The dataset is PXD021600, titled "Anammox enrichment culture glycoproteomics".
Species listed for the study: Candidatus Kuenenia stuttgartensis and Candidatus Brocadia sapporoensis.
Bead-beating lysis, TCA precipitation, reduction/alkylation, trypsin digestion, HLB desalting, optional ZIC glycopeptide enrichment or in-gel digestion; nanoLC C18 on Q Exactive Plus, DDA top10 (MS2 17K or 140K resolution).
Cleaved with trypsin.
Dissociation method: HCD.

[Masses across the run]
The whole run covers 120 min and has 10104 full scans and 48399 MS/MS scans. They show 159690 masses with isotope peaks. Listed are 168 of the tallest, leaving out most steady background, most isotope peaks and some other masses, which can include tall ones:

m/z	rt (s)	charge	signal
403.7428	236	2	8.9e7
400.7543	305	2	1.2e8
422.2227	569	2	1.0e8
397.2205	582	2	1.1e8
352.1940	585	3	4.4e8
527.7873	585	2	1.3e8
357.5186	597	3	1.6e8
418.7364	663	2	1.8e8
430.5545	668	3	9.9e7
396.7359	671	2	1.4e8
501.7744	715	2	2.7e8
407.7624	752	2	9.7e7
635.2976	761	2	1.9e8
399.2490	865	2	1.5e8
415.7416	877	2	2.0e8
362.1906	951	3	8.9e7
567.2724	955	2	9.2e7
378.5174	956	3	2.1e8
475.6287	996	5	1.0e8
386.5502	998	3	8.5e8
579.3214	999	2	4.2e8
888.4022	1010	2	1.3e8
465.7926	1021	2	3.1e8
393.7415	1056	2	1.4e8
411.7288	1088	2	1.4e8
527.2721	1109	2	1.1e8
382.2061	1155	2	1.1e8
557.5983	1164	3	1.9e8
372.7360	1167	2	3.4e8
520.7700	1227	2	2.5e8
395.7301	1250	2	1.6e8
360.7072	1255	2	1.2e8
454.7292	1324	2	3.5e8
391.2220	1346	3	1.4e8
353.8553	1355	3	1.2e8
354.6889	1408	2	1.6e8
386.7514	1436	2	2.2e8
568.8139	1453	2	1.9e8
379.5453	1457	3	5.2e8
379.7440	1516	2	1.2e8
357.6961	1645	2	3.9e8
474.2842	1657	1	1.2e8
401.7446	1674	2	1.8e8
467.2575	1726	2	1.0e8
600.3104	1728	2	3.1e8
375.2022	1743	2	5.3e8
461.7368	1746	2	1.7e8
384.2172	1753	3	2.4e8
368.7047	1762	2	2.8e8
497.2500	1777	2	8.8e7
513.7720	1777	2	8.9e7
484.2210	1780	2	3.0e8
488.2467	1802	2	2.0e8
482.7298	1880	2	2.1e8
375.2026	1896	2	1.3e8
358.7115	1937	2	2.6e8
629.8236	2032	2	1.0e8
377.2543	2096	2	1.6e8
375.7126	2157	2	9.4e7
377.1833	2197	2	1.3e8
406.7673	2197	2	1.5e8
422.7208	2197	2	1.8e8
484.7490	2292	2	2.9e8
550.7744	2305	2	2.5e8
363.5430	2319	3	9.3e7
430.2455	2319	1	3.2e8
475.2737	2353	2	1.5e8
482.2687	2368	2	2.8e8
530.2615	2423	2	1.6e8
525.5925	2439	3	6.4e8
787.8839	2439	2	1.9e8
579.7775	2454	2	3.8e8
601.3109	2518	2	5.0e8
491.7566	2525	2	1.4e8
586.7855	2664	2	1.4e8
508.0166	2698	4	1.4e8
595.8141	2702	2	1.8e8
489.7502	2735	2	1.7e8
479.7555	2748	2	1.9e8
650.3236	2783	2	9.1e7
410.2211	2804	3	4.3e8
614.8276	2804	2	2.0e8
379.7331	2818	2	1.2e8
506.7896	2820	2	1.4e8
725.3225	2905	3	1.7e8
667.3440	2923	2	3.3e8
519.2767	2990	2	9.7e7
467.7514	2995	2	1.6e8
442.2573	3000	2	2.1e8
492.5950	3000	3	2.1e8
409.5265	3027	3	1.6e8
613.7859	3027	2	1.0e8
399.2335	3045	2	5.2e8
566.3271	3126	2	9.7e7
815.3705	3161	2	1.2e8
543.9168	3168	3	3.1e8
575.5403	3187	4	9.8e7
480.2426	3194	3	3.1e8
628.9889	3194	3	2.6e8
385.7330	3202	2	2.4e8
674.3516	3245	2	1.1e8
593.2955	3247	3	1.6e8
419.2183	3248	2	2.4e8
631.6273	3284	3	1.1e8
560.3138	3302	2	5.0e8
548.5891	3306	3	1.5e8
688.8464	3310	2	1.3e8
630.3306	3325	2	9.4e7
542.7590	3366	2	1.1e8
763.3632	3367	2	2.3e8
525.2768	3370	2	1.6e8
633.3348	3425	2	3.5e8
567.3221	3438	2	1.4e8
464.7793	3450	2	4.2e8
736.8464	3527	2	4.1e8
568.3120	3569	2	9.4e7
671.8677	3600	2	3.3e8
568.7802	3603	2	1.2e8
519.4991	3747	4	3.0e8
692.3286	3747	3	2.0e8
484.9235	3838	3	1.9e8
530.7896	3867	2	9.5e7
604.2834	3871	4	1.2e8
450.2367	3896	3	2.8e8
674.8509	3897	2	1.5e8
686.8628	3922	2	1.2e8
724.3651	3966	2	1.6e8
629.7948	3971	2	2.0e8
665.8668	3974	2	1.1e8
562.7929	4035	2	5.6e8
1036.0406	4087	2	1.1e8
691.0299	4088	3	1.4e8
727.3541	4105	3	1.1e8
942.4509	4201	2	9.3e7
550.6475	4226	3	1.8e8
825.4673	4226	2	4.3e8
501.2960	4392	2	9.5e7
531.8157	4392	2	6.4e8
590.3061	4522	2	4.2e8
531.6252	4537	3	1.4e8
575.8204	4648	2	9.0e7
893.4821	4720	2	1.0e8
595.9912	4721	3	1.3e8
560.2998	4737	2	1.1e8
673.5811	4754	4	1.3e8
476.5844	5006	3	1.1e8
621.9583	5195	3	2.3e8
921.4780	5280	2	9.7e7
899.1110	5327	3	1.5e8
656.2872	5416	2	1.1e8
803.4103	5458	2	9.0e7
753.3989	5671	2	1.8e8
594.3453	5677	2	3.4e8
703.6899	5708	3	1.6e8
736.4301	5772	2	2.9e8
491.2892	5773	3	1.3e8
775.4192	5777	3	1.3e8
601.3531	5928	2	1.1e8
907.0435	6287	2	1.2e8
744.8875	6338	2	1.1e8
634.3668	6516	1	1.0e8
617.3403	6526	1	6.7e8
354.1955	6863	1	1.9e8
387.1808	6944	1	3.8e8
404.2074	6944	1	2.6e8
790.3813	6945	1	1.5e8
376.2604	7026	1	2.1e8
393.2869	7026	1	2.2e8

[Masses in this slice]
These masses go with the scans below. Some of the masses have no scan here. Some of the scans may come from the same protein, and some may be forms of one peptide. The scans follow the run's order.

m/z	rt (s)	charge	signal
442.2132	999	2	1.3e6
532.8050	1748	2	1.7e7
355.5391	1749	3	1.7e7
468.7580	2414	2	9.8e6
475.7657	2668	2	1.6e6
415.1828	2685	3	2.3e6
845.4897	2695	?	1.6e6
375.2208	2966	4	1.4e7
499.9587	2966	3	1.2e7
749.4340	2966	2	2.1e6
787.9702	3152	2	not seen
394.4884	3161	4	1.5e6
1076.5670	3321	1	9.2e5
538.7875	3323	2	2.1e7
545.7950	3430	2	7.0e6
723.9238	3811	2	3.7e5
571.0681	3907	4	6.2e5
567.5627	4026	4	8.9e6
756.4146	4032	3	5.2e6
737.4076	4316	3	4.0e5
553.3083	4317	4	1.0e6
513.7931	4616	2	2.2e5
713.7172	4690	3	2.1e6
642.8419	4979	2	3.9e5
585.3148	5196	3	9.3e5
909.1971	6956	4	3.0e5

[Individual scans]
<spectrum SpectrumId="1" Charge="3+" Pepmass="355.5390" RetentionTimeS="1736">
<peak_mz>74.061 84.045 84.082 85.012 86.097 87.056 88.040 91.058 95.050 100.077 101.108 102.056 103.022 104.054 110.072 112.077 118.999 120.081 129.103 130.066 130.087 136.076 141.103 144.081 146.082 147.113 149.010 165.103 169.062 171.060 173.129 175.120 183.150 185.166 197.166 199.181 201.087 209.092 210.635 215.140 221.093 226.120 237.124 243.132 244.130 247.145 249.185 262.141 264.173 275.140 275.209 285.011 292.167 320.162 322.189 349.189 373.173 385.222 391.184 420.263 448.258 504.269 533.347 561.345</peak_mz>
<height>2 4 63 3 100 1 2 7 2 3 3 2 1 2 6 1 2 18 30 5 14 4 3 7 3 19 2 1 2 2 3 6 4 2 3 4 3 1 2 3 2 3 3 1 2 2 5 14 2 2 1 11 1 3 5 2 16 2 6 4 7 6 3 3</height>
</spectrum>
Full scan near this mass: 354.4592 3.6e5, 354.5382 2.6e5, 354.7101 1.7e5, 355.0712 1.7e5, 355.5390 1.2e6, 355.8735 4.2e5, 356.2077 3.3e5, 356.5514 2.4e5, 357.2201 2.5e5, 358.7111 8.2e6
Labelled peaks: 147.113 y1, 74.061 y1++, 262.141 y2, 391.184 y3, 504.269 y4, 292.167 b2, 349.189 b3, 448.258 b4, 561.345 b5, 129.103 y1-H2O, 130.087 y1-NH3, 244.130 y2-H2O, 373.173 y3-H2O, 275.140 b2-NH3, 101.108 a1, 264.173 a2, 420.263 a4, 533.347 a5, 221.093 YG internal, 320.162 YGV internal, 84.045 immonium E-H2O, 84.082 immonium K-NH3, 86.097 immonium L/I, 88.040 immonium D, 102.056 immonium E, 136.076 immonium Y
Leading candidate: KYGVLIEDK (0.99)

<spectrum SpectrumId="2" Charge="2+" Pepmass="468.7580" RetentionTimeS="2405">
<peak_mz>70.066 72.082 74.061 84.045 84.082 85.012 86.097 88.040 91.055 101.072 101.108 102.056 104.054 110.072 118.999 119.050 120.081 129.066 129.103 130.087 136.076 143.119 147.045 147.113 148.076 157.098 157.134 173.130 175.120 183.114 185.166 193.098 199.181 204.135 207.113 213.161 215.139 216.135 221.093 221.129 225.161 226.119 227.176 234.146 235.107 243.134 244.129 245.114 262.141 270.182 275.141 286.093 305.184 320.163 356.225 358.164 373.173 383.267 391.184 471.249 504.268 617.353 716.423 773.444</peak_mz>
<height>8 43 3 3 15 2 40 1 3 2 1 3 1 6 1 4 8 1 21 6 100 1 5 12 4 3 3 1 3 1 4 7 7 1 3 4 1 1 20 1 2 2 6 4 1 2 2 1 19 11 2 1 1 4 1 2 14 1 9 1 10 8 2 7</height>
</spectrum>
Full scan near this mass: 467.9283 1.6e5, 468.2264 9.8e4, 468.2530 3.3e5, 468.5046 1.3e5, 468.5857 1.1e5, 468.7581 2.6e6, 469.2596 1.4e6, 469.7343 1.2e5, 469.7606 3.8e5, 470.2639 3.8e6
Compared with scan 1, this peptide measures about 128.09 Da lighter. The peaks in common include that scan's y1, y2, y3 and y4. Shifted by that mass: scan 1's b3 to 221.093 (b2 here), b4 to 320.163 (b3 here).
Labelled peaks: 147.113 y1, 262.141 y2, 391.184 y3, 504.268 y4, 617.353 y5, 716.423 y6, 773.444 y7, 221.093 b2, 320.163 b3, 129.103 y1-H2O, 130.087 y1-NH3, 244.129 y2-H2O, 245.114 y2-NH3, 373.173 y3-H2O, 193.098 a2, 157.098 GV internal, 185.166 VL-CO internal, 199.181 LI-CO internal, 213.161 VL internal, 215.139 IE-CO internal, 227.176 LI internal, 243.134 IE internal, 270.182 GVL internal, 358.164 IED internal, 383.267 GVLI internal, 471.249 LIED internal, 72.082 immonium V, 84.045 immonium E-H2O, 84.082 immonium K-NH3, 86.097 immonium L/I, 88.040 immonium D, 101.108 immonium K, 102.056 immonium E, 136.076 immonium Y
Leading candidate: YGVLIEDK (0.99)

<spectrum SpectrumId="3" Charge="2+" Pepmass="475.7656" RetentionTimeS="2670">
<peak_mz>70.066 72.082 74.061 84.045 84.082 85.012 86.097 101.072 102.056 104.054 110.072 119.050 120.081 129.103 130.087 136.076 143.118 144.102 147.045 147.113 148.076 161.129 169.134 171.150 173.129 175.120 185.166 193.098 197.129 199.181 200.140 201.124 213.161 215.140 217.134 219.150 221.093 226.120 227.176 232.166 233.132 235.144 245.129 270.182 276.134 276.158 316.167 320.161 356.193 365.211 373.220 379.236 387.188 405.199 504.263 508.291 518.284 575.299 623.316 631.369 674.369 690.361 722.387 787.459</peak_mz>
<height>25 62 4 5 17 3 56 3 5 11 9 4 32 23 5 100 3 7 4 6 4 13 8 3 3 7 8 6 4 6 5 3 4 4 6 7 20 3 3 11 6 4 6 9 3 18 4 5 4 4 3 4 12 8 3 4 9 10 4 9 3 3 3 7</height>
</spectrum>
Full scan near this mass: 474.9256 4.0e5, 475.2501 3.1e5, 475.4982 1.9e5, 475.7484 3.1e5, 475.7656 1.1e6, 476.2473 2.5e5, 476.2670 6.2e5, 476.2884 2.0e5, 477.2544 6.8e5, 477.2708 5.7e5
Labelled peaks: no ion series assigned
Leading candidate: not identified

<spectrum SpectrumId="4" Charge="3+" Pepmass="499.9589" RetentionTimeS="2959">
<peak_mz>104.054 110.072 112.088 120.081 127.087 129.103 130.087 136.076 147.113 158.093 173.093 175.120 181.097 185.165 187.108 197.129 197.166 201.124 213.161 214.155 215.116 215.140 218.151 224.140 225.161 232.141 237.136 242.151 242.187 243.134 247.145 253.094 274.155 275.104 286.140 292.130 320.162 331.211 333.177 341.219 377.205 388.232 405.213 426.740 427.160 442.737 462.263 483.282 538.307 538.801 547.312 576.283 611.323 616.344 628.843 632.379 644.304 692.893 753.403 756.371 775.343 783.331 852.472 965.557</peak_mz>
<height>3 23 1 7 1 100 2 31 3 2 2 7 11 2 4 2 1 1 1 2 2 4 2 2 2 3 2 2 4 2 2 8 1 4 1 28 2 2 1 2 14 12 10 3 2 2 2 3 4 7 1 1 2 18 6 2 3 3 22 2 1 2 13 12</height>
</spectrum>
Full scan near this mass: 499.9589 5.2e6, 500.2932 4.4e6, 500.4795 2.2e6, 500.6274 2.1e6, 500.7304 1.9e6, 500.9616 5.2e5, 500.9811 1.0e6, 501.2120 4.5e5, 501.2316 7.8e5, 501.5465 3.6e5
Labelled peaks: 175.120 y1, 232.141 y2, 331.211 y3, 388.232 y4, 616.344 y6, 753.403 y7, 377.205 y7++, 852.472 y8, 426.740 y8++, 965.557 y9, 483.282 y9++, 547.312 y10++, 628.843 y11++, 692.893 y12++, 462.263 y12+++, 242.187 b2, 158.093 y1-NH3, 215.116 y2-NH3, 538.307 y10-H2O++, 538.801 y10-NH3++, 225.161 b2-NH3, 185.165 LV-CO internal, 213.161 LV internal, 214.155 QL-CO internal, 237.136 VH internal, 242.151 QL internal, 253.094 HD internal, 286.140 DLG internal, 292.130 YQ internal, 341.219 QLV internal, 405.213 YQL internal, 110.072 immonium H, 112.088 immonium R-NH3, 136.076 immonium Y
Leading candidate: IKYQLVHDLGVGR (0.99)

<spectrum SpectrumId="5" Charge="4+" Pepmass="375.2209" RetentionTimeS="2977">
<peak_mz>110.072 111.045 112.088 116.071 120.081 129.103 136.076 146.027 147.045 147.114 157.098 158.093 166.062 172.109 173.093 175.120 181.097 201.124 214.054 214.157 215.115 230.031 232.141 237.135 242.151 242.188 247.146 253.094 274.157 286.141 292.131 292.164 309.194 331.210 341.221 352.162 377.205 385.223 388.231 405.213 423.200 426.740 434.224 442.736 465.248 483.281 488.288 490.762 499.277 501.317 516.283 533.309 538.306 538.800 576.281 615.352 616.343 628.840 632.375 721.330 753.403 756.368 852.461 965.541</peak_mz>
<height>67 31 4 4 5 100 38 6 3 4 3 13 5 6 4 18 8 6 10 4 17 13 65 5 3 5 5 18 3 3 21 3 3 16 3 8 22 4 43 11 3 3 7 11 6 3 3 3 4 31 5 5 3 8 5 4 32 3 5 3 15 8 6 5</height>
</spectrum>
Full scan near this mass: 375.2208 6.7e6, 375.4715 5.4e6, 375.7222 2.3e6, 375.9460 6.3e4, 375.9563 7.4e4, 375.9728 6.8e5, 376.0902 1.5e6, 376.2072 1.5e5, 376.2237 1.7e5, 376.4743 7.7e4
Same neutral mass as scan 4, in a different charge state and at about the same time. The peaks in common include that scan's y3, y4, y6, y7, y7++, y8++, y9++ and y11++.
Labelled peaks: 175.120 y1, 232.141 y2, 331.210 y3, 388.231 y4, 501.317 y5, 616.343 y6, 753.403 y7, 377.205 y7++, 426.740 y8++, 483.281 y9++, 274.157 y10++++, 628.840 y11++, 242.188 b2, 533.309 b4, 499.277 b8++, 158.093 y1-NH3, 215.115 y2-NH3, 538.306 y10-H2O++, 538.800 y10-NH3++, 516.283 b4-NH3, 490.762 b8-NH3++, 129.103 GV-CO internal, 157.098 GV internal, 214.157 QL-CO internal, 237.135 VH internal, 242.151 QL internal, 253.094 HD internal, 286.141 DLG internal, 292.131 YQ internal, 292.164 KY internal, 341.221 QLV internal, 352.162 VHD internal, 405.213 YQL internal, 423.200 HDLG internal, 465.248 LVHD internal, 110.072 immonium H, 112.088 immonium R-NH3, 136.076 immonium Y
Leading candidate: IKYQLVHDLGVGR (0.99)

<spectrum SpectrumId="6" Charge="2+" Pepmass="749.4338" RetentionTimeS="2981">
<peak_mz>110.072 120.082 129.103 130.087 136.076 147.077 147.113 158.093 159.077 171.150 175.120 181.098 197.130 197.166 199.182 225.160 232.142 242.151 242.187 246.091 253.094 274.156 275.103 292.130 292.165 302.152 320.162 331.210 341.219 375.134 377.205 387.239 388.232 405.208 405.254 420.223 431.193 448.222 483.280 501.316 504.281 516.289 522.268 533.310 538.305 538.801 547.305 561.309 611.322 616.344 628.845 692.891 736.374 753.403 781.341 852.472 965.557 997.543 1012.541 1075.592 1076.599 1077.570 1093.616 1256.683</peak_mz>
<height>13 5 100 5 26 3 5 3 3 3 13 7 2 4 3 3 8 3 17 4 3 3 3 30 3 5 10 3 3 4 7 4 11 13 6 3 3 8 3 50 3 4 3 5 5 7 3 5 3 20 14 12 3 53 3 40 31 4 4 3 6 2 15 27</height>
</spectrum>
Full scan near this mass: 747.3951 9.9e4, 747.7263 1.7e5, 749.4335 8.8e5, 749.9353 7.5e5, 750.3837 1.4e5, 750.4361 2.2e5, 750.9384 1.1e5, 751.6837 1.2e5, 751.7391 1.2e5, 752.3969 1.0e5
The same neutral mass as scan 5, in a different charge state and at about the same time. The peaks in common include scan 5's y3, y4, y5, y6, y7, y7++, y9++ and y11++.
Labelled peaks: 175.120 y1, 232.142 y2, 331.210 y3, 388.232 y4, 501.316 y5, 616.344 y6, 753.403 y7, 377.205 y7++, 852.472 y8, 965.557 y9, 483.280 y9++, 1093.616 y10, 1256.683 y11, 628.845 y11++, 692.891 y12++, 242.187 b2, 405.254 b3, 533.310 b4, 997.543 b8, 158.093 y1-NH3, 736.374 y7-NH3, 1076.599 y10-NH3, 538.305 y10-H2O++, 538.801 y10-NH3++, 225.160 b2-NH3, 387.239 b3-H2O, 516.289 b4-NH3, 242.151 QL internal, 253.094 HD internal, 292.130 YQ internal, 292.165 KY internal, 341.219 QLV internal, 420.223 KYQ internal, 504.281 YQLV internal, 110.072 immonium H, 136.076 immonium Y
Leading candidate: IKYQLVHDLGVGR (0.99)

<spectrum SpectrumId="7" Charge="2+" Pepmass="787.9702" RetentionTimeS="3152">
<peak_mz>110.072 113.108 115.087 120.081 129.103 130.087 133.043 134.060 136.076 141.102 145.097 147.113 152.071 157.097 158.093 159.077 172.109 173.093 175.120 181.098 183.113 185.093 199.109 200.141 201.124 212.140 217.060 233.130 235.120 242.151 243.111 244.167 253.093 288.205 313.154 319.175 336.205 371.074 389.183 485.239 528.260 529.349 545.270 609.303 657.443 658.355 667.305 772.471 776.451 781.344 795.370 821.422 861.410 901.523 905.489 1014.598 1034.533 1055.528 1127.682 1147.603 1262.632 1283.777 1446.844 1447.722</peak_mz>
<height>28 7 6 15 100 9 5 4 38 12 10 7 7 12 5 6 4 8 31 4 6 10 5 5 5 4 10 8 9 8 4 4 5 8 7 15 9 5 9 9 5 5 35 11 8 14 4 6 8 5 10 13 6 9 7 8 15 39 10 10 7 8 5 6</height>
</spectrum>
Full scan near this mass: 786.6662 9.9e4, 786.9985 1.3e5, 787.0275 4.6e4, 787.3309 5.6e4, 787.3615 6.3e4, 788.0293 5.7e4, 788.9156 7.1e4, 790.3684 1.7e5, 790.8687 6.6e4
Compared with scan 1, this peptide measures about 510.33 Da heavier. Moved by the same mass: that scan's y1 to 657.443 (y6 here), y2 to 772.471 (y7 here), y3 to 901.523 (y8 here), y4 to 1014.598 (y9 here).
Labelled peaks: 175.120 y1, 288.205 y2, 529.349 y5, 657.443 y6, 772.471 y7, 901.523 y8, 1014.598 y9, 1127.682 y10, 1283.777 y12, 1446.844 y13, 158.093 y1-NH3, 136.076 immonium Y
Leading candidate: KYGVLIEDKGIALR (0.99)

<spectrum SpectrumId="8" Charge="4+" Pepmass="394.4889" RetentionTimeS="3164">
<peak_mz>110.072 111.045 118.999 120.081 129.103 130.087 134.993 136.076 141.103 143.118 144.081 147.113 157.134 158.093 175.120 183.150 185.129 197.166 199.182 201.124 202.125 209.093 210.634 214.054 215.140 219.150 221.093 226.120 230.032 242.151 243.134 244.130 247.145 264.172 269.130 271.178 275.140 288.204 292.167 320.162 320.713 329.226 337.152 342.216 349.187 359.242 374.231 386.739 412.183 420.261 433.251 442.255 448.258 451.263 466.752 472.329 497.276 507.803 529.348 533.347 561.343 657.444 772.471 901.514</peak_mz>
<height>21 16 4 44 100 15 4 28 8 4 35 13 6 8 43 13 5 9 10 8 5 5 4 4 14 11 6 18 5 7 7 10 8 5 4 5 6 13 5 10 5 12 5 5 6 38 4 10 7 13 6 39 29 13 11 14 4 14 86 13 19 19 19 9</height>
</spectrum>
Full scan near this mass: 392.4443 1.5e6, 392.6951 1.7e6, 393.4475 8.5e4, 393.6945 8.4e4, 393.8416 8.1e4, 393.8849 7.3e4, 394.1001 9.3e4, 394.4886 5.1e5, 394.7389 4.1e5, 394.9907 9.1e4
The same neutral mass as scan 7, at another charge and at about the same time. Shared peaks include that scan's y1, y2, y5, y6, y7 and y8.
Labelled peaks: 175.120 y1, 288.204 y2, 359.242 y3, 472.329 y4, 529.348 y5, 657.444 y6, 329.226 y6++, 772.471 y7, 386.739 y7++, 901.514 y8, 451.263 y8++, 507.803 y9++, 292.167 b2, 349.187 b3, 448.258 b4, 561.343 b5, 158.093 y1-NH3, 271.178 y2-NH3, 342.216 y3-NH3, 320.713 y6-NH3++, 442.255 y8-H2O++, 275.140 b2-NH3, 264.172 a2, 420.261 a4, 533.347 a5, 157.134 IA-CO internal, 185.129 IA internal, 215.140 IE-CO internal, 221.093 YG internal, 242.151 GIA internal, 243.134 IE internal, 244.130 DK internal, 320.162 YGV internal, 136.076 immonium Y
Leading candidate: KYGVLIEDKGIALR (0.99)

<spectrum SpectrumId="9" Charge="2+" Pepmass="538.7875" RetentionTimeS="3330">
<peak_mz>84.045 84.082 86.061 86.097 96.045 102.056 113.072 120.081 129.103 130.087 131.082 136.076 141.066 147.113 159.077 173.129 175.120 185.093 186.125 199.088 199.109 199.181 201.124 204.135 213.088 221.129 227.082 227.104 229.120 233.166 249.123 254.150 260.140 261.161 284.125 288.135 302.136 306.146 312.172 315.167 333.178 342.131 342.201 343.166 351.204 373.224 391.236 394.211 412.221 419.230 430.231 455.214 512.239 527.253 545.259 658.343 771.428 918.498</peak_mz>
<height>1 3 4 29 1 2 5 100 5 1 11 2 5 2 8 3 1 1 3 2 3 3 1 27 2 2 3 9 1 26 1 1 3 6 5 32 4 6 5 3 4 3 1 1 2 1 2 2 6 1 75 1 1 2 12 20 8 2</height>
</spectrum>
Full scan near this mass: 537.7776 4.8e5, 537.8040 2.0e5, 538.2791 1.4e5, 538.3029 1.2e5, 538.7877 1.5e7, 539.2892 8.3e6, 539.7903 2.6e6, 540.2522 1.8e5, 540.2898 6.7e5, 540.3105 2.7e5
Labelled peaks: 147.113 y1, 204.135 y2, 333.178 y3, 430.231 y4, 545.259 y5, 658.343 y6, 771.428 y7, 918.498 y8, 159.077 b2, 306.146 b3, 419.230 b4, 129.103 y1-H2O, 130.087 y1-NH3, 186.125 y2-H2O, 315.167 y3-H2O, 412.221 y4-H2O, 527.253 y5-H2O, 141.066 b2-H2O, 288.135 b3-H2O, 131.082 a2, 391.236 a4, 185.093 DP-CO internal, 199.109 PE-CO internal, 201.124 ID-CO internal, 213.088 DP internal, 221.129 TF-CO internal, 227.104 PE internal, 229.120 ID internal, 233.166 FI-CO internal, 249.123 TF internal, 261.161 FI internal, 284.125 PEG internal, 342.131 DPE internal, 342.201 IID internal, 455.214 IDPE internal, 84.045 immonium E-H2O, 84.082 immonium K-NH3, 86.097 immonium L/I, 102.056 immonium E, 120.081 immonium F
Leading candidate: GTFIIDPEGK (0.99)

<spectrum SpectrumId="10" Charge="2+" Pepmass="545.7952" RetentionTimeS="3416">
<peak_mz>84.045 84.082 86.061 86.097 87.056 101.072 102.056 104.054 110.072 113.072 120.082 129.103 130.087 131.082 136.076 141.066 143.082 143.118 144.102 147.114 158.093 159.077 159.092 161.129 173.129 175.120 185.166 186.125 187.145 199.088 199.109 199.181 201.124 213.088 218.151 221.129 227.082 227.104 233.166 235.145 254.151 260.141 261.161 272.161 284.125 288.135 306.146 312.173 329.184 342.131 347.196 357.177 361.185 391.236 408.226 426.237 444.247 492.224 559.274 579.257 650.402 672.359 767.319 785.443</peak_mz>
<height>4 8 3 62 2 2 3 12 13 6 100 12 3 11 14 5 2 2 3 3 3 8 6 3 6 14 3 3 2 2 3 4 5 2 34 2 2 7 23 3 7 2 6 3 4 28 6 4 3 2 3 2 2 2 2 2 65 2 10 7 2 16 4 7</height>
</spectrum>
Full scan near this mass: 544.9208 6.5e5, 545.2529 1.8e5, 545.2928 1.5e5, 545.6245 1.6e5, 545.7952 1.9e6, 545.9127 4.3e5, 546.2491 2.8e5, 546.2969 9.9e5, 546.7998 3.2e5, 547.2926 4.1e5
Labelled peaks: 147.114 y1, 347.196 y3, 444.247 y4, 559.274 y5, 672.359 y6, 785.443 y7, 159.077 b2, 306.146 b3, 129.103 y1-H2O, 130.087 y1-NH3, 186.125 y2-H2O, 329.184 y3-H2O, 426.237 y4-H2O, 141.066 b2-H2O, 288.135 b3-H2O, 131.082 a2, 213.088 DP internal, 233.166 FI-CO internal, 261.161 FI internal, 84.082 immonium K-NH3, 86.097 immonium L/I, 120.082 immonium F
Leading candidate: GTFIIDPE[Methyl]GK (0.45) / GTFIIDPEGK[Methyl] (0.30) / something unlisted (0.25)
Localization is not certain.

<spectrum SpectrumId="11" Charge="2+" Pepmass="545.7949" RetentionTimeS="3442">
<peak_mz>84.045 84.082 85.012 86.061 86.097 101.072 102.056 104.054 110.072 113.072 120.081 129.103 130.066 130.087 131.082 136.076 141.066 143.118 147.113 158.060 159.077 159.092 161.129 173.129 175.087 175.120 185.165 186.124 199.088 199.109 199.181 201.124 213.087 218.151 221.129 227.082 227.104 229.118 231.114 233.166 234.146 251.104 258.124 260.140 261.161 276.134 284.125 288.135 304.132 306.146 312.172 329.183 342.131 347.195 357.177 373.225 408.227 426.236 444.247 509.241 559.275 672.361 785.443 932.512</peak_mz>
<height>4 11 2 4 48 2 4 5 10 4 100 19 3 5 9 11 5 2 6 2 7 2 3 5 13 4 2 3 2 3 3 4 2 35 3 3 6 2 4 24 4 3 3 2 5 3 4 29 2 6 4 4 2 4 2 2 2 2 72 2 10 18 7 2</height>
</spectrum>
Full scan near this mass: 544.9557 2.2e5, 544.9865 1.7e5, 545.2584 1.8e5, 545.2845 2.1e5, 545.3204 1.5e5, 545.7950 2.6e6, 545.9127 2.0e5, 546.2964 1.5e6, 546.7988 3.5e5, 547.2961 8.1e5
Against scan 9, this peptide measures about 14.01 Da heavier. The peaks in common include scan 9's b2, b3 and y1. Moved by the same mass: scan 9's y3 to 347.195, y4 to 444.247, y5 to 559.275, y6 to 672.361, y7 to 785.443.
Labelled peaks: 147.113 y1, 347.195 y3, 444.247 y4, 559.275 y5, 672.361 y6, 785.443 y7, 932.512 y8, 159.077 b2, 306.146 b3, 129.103 y1-H2O, 130.087 y1-NH3, 186.124 y2-H2O, 329.183 y3-H2O, 426.236 y4-H2O, 141.066 b2-H2O, 288.135 b3-H2O, 131.082 a2, 201.124 ID-CO internal, 213.087 DP internal, 229.118 ID internal, 233.166 FI-CO internal, 261.161 FI internal, 84.082 immonium K-NH3, 86.097 immonium L/I, 120.081 immonium F
Leading candidate: GTFIIDPE[Methyl]GK (0.60) / something unlisted (0.40)

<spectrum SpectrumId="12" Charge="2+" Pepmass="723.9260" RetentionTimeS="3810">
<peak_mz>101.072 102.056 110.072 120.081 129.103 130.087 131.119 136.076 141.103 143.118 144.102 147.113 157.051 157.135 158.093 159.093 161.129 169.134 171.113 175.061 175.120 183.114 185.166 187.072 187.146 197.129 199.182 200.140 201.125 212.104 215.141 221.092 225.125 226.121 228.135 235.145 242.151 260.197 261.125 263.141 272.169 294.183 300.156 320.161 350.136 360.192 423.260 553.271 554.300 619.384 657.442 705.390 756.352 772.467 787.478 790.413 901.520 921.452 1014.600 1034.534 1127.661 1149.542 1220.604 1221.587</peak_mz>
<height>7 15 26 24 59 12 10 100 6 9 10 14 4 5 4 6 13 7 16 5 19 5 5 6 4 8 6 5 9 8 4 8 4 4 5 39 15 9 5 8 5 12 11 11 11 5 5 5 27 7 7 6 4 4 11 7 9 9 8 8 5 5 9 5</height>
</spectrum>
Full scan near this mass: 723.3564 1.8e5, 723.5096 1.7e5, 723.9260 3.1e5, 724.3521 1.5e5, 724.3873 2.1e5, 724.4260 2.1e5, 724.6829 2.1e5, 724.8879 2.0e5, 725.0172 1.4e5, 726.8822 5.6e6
Relative to scan 7, the neutral mass is about 128.09 Da lighter. Shared peaks include scan 7's y1, y6, y7, y8, y9 and y10.
Labelled peaks: 175.120 y1, 657.442 y6, 772.467 y7, 901.520 y8, 1014.600 y9, 1127.661 y10, 221.092 b2, 320.161 b3, 790.413 b7, 158.093 y1-NH3, 242.151 GIA internal, 102.056 immonium E, 136.076 immonium Y
Leading candidate: YGVLIEDKGIALR (0.99)

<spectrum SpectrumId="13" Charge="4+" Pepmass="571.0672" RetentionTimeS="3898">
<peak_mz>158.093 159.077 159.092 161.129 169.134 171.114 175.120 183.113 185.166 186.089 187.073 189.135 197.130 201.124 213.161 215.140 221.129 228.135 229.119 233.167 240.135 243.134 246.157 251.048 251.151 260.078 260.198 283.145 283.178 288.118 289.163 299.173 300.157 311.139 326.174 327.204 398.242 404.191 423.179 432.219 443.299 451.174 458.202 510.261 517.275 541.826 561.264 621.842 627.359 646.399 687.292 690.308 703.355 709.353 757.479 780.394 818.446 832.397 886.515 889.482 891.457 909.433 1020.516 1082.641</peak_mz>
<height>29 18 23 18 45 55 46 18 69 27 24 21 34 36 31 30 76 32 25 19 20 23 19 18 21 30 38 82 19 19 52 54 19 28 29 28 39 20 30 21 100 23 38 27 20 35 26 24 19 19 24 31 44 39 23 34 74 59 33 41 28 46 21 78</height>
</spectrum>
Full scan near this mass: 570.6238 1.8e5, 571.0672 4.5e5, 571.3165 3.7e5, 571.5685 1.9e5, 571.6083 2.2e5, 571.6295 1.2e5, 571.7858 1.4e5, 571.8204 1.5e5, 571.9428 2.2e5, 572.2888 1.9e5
Labelled peaks: 443.299 y4, 757.479 y6, 886.515 y7, 1082.641 y9, 541.826 y9++, 621.842 y10++, 213.161 b2, 327.204 b3, 398.242 b4, 185.166 a2, 283.178 KPG internal, 288.118 TGE internal, 299.173 LNA internal, 300.157 GEL internal, 326.174 PVE internal, 159.092 immonium W
Leading candidate: VLNALQTGELC[Carbamidomethyl]PVEWKPGK[Methyl]K (0.30) / VLNALQTGELC[Carbamidomethyl]PVEWKPGKK[Methyl] (0.10) / something unlisted (0.60)
Localization is not certain.

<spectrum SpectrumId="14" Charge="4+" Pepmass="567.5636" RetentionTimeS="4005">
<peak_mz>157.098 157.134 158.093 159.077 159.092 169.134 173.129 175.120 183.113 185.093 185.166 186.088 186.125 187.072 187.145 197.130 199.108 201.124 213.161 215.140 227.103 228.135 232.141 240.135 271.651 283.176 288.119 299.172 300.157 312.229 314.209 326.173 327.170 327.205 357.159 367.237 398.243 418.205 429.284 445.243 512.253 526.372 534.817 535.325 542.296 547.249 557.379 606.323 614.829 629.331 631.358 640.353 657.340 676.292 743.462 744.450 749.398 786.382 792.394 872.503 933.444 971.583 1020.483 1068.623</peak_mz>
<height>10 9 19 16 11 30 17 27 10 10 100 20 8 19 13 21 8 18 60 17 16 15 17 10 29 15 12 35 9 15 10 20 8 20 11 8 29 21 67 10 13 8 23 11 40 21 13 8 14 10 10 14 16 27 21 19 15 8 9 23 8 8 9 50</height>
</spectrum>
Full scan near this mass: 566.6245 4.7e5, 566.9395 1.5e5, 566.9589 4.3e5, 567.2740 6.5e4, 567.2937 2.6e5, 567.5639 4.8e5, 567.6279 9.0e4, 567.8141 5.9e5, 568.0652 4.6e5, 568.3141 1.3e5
Labelled peaks: 429.284 y4, 557.379 y5, 743.462 y6, 872.503 y7, 1068.623 y9, 534.817 y9++, 614.829 y10++, 213.161 b2, 327.205 b3, 398.243 b4, 606.323 y10-NH3++, 185.166 a2, 283.176 KPG internal, 288.119 TGE internal, 299.172 LNA internal, 300.157 GEL internal, 326.173 PVE internal, 357.159 C[Carbamidomethyl]PV internal, 512.253 PVEW internal, 159.092 immonium W
Leading candidate: VLNALQTGELC[Carbamidomethyl]PVEWKPGKK (0.99)

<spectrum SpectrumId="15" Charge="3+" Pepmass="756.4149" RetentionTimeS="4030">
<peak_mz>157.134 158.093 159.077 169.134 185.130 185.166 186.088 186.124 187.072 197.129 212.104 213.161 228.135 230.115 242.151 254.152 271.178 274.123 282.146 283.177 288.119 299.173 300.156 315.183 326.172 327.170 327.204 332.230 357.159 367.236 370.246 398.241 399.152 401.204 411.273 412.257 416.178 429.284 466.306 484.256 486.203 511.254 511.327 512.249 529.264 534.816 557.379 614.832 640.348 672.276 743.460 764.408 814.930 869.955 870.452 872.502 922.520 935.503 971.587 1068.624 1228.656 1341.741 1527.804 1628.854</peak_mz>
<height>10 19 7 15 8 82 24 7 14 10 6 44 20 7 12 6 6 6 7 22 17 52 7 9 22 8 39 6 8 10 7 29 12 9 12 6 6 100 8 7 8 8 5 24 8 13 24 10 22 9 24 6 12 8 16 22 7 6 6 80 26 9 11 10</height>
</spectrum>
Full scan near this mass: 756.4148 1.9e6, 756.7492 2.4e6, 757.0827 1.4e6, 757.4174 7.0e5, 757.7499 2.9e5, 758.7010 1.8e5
The same neutral mass as scan 14, at another charge and at about the same time. The peaks in common include scan 14's b4, y4, y5, y6, y7, y9, y9++ and y10++.
Labelled peaks: 332.230 y3, 429.284 y4, 557.379 y5, 743.460 y6, 872.502 y7, 1068.624 y9, 534.816 y9++, 1228.656 y10, 614.832 y10++, 1341.741 y11, 1527.804 y13, 764.408 y13++, 1628.854 y14, 814.930 y14++, 935.503 y16++, 213.161 b2, 327.204 b3, 398.241 b4, 511.327 b5, 411.273 y4-H2O, 412.257 y4-NH3, 869.955 y15-H2O++, 870.452 y15-NH3++, 185.166 a2, 370.246 a4, 157.134 AL-CO internal, 158.093 NA-CO internal, 159.077 TG internal, 169.134 PV-CO internal, 185.130 AL internal, 186.088 NA internal, 186.124 GK internal, 187.072 GE internal, 197.129 PV internal, 212.104 QT-H2O internal, 228.135 LN internal, 230.115 QT internal, 242.151 LQ internal, 274.123 LC[Carbamidomethyl] internal, 282.146 GEL-H2O internal, 283.177 KPG internal, 288.119 TGE internal, 299.173 LNA internal, 300.156 GEL internal, 315.183 WK internal, 326.172 PVE internal, 357.159 C[Carbamidomethyl]PV internal, 401.204 TGEL internal, 416.178 QTGE internal, 486.203 C[Carbamidomethyl]PVE internal, 512.249 PVEW internal, 640.348 PVEWK internal
Leading candidate: VLNALQTGELC[Carbamidomethyl]PVEWKPGKK (0.99)

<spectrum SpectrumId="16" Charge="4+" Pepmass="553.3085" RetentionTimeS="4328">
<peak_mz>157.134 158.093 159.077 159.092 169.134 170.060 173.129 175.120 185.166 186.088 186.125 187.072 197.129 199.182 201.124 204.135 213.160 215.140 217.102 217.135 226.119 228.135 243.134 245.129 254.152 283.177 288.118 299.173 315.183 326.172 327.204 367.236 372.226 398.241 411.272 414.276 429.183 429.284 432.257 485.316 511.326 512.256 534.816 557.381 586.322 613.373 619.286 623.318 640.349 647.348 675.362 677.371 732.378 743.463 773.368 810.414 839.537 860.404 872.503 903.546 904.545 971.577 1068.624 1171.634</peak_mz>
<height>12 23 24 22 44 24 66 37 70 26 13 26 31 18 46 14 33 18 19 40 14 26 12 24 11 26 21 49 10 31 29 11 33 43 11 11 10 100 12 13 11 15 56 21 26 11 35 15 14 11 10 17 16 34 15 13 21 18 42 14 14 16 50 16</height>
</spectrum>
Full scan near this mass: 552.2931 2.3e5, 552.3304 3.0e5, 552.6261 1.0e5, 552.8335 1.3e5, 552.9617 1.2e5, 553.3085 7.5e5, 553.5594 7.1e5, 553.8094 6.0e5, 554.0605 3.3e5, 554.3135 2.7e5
Relative to scan 15, this peptide measures about 57.02 Da lighter. Recurring here: scan 15's b4, b5, y4, y5, y6, y7, y9 and y9++. Shifted by that mass, divided by the ion's charge: that scan's y10 to 1171.634, y10++ to 586.322.
Labelled peaks: 429.284 y4, 557.381 y5, 743.463 y6, 872.503 y7, 971.577 y8, 1068.624 y9, 534.816 y9++, 1171.634 y10, 586.322 y10++, 213.160 b2, 327.204 b3, 398.241 b4, 511.326 b5, 411.272 y4-H2O, 185.166 a2, 283.177 KPG internal, 288.118 TGE internal, 299.173 LNA internal, 326.172 PVE internal, 429.183 CPVE internal, 512.256 PVEW internal, 640.349 PVEWK internal, 159.092 immonium W
Leading candidate: VLNALQTGELCPVEWKPGKK (0.98)

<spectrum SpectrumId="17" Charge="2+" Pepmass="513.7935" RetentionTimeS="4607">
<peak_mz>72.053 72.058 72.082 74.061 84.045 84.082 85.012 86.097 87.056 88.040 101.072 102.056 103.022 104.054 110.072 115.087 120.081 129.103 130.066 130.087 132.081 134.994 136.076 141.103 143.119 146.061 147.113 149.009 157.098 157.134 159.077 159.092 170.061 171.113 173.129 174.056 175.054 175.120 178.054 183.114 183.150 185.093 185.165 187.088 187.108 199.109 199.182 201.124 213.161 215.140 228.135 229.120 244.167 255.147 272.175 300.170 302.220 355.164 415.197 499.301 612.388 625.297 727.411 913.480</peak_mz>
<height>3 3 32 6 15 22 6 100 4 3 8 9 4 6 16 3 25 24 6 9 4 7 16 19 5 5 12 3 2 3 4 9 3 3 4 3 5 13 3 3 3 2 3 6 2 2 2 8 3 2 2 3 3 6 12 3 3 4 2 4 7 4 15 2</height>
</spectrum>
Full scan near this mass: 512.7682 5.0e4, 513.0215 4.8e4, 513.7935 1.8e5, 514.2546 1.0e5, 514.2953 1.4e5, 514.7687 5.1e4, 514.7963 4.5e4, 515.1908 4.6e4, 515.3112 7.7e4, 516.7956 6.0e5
Labelled peaks: 175.120 y1, 272.175 y2, 499.301 y4, 612.388 y5, 727.411 y6, 913.480 y7, 300.170 b2, 415.197 b3, 255.147 y2-NH3, 86.097 immonium L/I, 87.056 immonium N, 88.040 immonium D, 159.092 immonium W
Leading candidate: LWDILNPR (0.99)

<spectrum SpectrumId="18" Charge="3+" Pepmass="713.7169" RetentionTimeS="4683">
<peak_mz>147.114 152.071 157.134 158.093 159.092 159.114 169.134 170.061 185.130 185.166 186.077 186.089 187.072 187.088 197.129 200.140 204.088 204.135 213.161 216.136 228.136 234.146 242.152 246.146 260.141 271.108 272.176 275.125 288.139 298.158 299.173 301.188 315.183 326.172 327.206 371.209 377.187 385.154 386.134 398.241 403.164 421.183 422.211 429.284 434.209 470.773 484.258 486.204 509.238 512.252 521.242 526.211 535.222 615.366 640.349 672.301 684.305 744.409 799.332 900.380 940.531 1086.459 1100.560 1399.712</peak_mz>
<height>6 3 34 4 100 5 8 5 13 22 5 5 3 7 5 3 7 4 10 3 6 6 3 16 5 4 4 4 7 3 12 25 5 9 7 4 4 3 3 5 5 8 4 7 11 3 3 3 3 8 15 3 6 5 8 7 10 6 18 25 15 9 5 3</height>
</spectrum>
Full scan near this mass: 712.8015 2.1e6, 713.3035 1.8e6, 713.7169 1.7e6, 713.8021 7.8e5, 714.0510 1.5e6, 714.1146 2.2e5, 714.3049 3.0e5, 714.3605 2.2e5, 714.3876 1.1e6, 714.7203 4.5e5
Relative to scan 16, this peptide measures about 71.08 Da lighter. Shared peaks include that scan's b2, b3 and b4. Shifted by that mass: that scan's y10 to 1100.560 (y9 here).
Labelled peaks: 147.114 y1, 204.135 y2, 301.188 y3, 429.284 y4, 615.366 y5, 744.409 y6, 940.531 y8, 470.773 y8++, 1100.560 y9, 1399.712 y12, 213.161 b2, 327.206 b3, 398.241 b4, 185.166 a2, 299.173 LNA internal, 326.172 PVE internal, 385.154 ELC[Carbamidomethyl]-H2O internal, 403.164 ELC[Carbamidomethyl] internal, 486.204 C[Carbamidomethyl]PVE internal, 512.252 PVEW internal, 640.349 PVEWK internal, 159.092 immonium W
Leading candidate: VLNALQTGELC[Carbamidomethyl]PVEWKPGK (0.99)

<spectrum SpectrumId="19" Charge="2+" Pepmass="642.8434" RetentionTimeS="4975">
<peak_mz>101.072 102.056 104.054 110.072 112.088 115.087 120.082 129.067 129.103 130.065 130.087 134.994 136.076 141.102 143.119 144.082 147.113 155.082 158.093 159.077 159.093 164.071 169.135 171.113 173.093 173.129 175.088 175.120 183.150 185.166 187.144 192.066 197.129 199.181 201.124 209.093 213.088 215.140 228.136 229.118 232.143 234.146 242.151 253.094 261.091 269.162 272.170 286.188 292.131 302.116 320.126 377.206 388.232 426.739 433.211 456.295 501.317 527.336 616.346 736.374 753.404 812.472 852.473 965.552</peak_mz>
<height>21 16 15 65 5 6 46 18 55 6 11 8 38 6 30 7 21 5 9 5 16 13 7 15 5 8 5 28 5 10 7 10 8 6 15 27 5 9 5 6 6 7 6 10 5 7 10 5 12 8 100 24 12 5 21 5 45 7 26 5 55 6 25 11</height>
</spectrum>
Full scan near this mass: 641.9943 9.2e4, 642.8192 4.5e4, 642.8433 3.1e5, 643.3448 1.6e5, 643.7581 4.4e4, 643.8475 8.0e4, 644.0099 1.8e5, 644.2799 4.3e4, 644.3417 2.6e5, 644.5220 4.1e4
Against scan 6, the neutral mass is about 213.18 Da lighter. The peaks in common include scan 6's y2, y4, y5, y6, y7, y7++, y8 and y9. Shifted by that mass: that scan's b3 to 192.066 (b1 here), b4 to 320.126 (b2 here).
Labelled peaks: 175.120 y1, 232.143 y2, 388.232 y4, 501.317 y5, 616.346 y6, 753.404 y7, 377.206 y7++, 852.473 y8, 426.739 y8++, 965.552 y9, 192.066 b1, 320.126 b2, 433.211 b3, 158.093 y1-NH3, 736.374 y7-NH3, 302.116 b2-H2O, 164.071 a1, 292.131 a2, 143.119 LG-CO internal, 171.113 LG internal, 201.124 DL-CO internal, 229.118 DL internal, 242.151 QL internal, 253.094 HD internal, 101.072 immonium Q, 110.072 immonium H, 112.088 immonium R-NH3, 136.076 immonium Y
Leading candidate: [Formyl]-YQLVHDLGVGR (0.90)

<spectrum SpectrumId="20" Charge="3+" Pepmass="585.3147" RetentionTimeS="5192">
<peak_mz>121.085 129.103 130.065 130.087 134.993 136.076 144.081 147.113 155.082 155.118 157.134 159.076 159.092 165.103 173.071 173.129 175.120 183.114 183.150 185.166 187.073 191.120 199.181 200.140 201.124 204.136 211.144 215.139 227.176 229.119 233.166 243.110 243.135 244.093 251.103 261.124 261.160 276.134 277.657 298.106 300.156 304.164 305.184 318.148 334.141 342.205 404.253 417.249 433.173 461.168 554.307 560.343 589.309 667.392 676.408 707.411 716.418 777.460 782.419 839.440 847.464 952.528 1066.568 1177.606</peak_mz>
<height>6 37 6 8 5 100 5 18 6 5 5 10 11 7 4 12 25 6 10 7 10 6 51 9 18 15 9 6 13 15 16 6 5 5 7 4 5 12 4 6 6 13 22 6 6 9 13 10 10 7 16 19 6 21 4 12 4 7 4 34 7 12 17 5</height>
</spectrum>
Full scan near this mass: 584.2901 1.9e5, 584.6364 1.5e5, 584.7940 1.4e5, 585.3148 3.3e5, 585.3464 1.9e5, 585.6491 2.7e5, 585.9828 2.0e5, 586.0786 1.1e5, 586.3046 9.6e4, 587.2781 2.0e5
Labelled peaks: 175.120 y1, 304.164 y2, 417.249 y3, 554.307 y4, 277.657 y4++, 667.392 y5, 782.419 y6, 839.440 y7, 952.528 y8, 1066.568 y9, 227.176 b2, 342.205 b3, 1177.606 y10-NH3, 589.309 y10-NH3++, 199.181 a2, 300.156 LDA internal, 334.141 DAF internal
Leading candidate: ILDAFQNLGDIHIER (0.99)

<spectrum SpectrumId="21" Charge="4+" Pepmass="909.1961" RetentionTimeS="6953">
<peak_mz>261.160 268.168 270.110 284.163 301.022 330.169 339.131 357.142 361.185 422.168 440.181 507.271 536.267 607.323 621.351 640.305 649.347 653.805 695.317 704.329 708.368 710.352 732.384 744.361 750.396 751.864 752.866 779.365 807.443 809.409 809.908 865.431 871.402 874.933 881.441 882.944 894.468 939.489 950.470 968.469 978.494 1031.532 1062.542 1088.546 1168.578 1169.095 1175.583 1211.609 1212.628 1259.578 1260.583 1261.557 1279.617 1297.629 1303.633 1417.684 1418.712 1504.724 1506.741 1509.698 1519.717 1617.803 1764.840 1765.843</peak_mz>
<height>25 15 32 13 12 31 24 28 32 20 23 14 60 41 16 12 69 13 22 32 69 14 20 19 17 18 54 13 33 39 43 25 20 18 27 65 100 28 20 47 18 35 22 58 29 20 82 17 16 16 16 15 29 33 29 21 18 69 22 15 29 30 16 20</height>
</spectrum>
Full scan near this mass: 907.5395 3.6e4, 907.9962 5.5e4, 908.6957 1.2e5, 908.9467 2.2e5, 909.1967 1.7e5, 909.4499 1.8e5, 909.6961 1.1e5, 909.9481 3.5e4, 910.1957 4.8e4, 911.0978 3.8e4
Labelled peaks: no ion series assigned
Leading candidate: no peptide assigned

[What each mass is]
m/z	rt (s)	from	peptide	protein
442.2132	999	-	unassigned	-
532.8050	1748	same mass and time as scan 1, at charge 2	KYGVLIEDK	Alkyl hydroperoxide reductase C (Q1PVM6)
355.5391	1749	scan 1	KYGVLIEDK	Alkyl hydroperoxide reductase C (Q1PVM6)
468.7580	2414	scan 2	YGVLIEDK	Alkyl hydroperoxide reductase C (Q1PVM6)
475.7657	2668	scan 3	unassigned	-
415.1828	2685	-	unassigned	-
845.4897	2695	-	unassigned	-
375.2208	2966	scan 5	IKYQLVHDLGVGR	Alkyl hydroperoxide reductase C (Q1PVM6)
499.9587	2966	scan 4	IKYQLVHDLGVGR	Alkyl hydroperoxide reductase C (Q1PVM6)
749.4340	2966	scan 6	IKYQLVHDLGVGR	Alkyl hydroperoxide reductase C (Q1PVM6)
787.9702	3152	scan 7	KYGVLIEDKGIALR	Alkyl hydroperoxide reductase C (Q1PVM6)
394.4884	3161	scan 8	KYGVLIEDKGIALR	Alkyl hydroperoxide reductase C (Q1PVM6)
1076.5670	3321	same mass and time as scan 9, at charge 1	GTFIIDPEGK	Alkyl hydroperoxide reductase C (Q1PVM6)
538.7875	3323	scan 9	GTFIIDPEGK	Alkyl hydroperoxide reductase C (Q1PVM6)
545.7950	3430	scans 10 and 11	GTFIIDPE[Methyl]GK (uncertain)	Alkyl hydroperoxide reductase C (Q1PVM6), if the peptide is right
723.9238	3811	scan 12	YGVLIEDKGIALR	Alkyl hydroperoxide reductase C (Q1PVM6)
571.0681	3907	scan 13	VLNALQTGELC[Carbamidomethyl]PVEWKPGK[Methyl]K (only a guess)	Alkyl hydroperoxide reductase C (Q1PVM6), if the peptide is right
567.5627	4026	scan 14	VLNALQTGELC[Carbamidomethyl]PVEWKPGKK	Alkyl hydroperoxide reductase C (Q1PVM6)
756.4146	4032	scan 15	VLNALQTGELC[Carbamidomethyl]PVEWKPGKK	Alkyl hydroperoxide reductase C (Q1PVM6)
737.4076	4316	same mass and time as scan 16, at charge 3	VLNALQTGELCPVEWKPGKK	Alkyl hydroperoxide reductase C (Q1PVM6)
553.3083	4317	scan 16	VLNALQTGELCPVEWKPGKK	Alkyl hydroperoxide reductase C (Q1PVM6)
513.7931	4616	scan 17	LWDILNPR	AsmA-like C-terminal domain-containing protein (Q1Q1N6)
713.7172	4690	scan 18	VLNALQTGELC[Carbamidomethyl]PVEWKPGK	Alkyl hydroperoxide reductase C (Q1PVM6)
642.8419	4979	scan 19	[Formyl]-YQLVHDLGVGR	Alkyl hydroperoxide reductase C (Q1PVM6)
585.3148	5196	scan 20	ILDAFQNLGDIHIER	AsmA-like C-terminal domain-containing protein (Q1Q1N6)
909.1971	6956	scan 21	unassigned	-

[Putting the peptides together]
- Scans 1, 2, 4, 5, 6, 7, 8, 9, 12, 14, 15, 16, 18 and 19: 9 peptides of Alkyl hydroperoxide reductase C (kustc0541, Q1PVM6, Kuenenia stuttgartiensis). These scans cover residues 109-145 and 153-172 of its 177 residues. Scans 10, 11 and 13 may belong here too.
- Scans 17 and 20: 2 peptides of AsmA-like C-terminal domain-containing protein (KsCSTR_15690, Q1Q1N6, Kuenenia stuttgartiensis). These scans cover residues 40-54 and 480-487 of its 776 residues.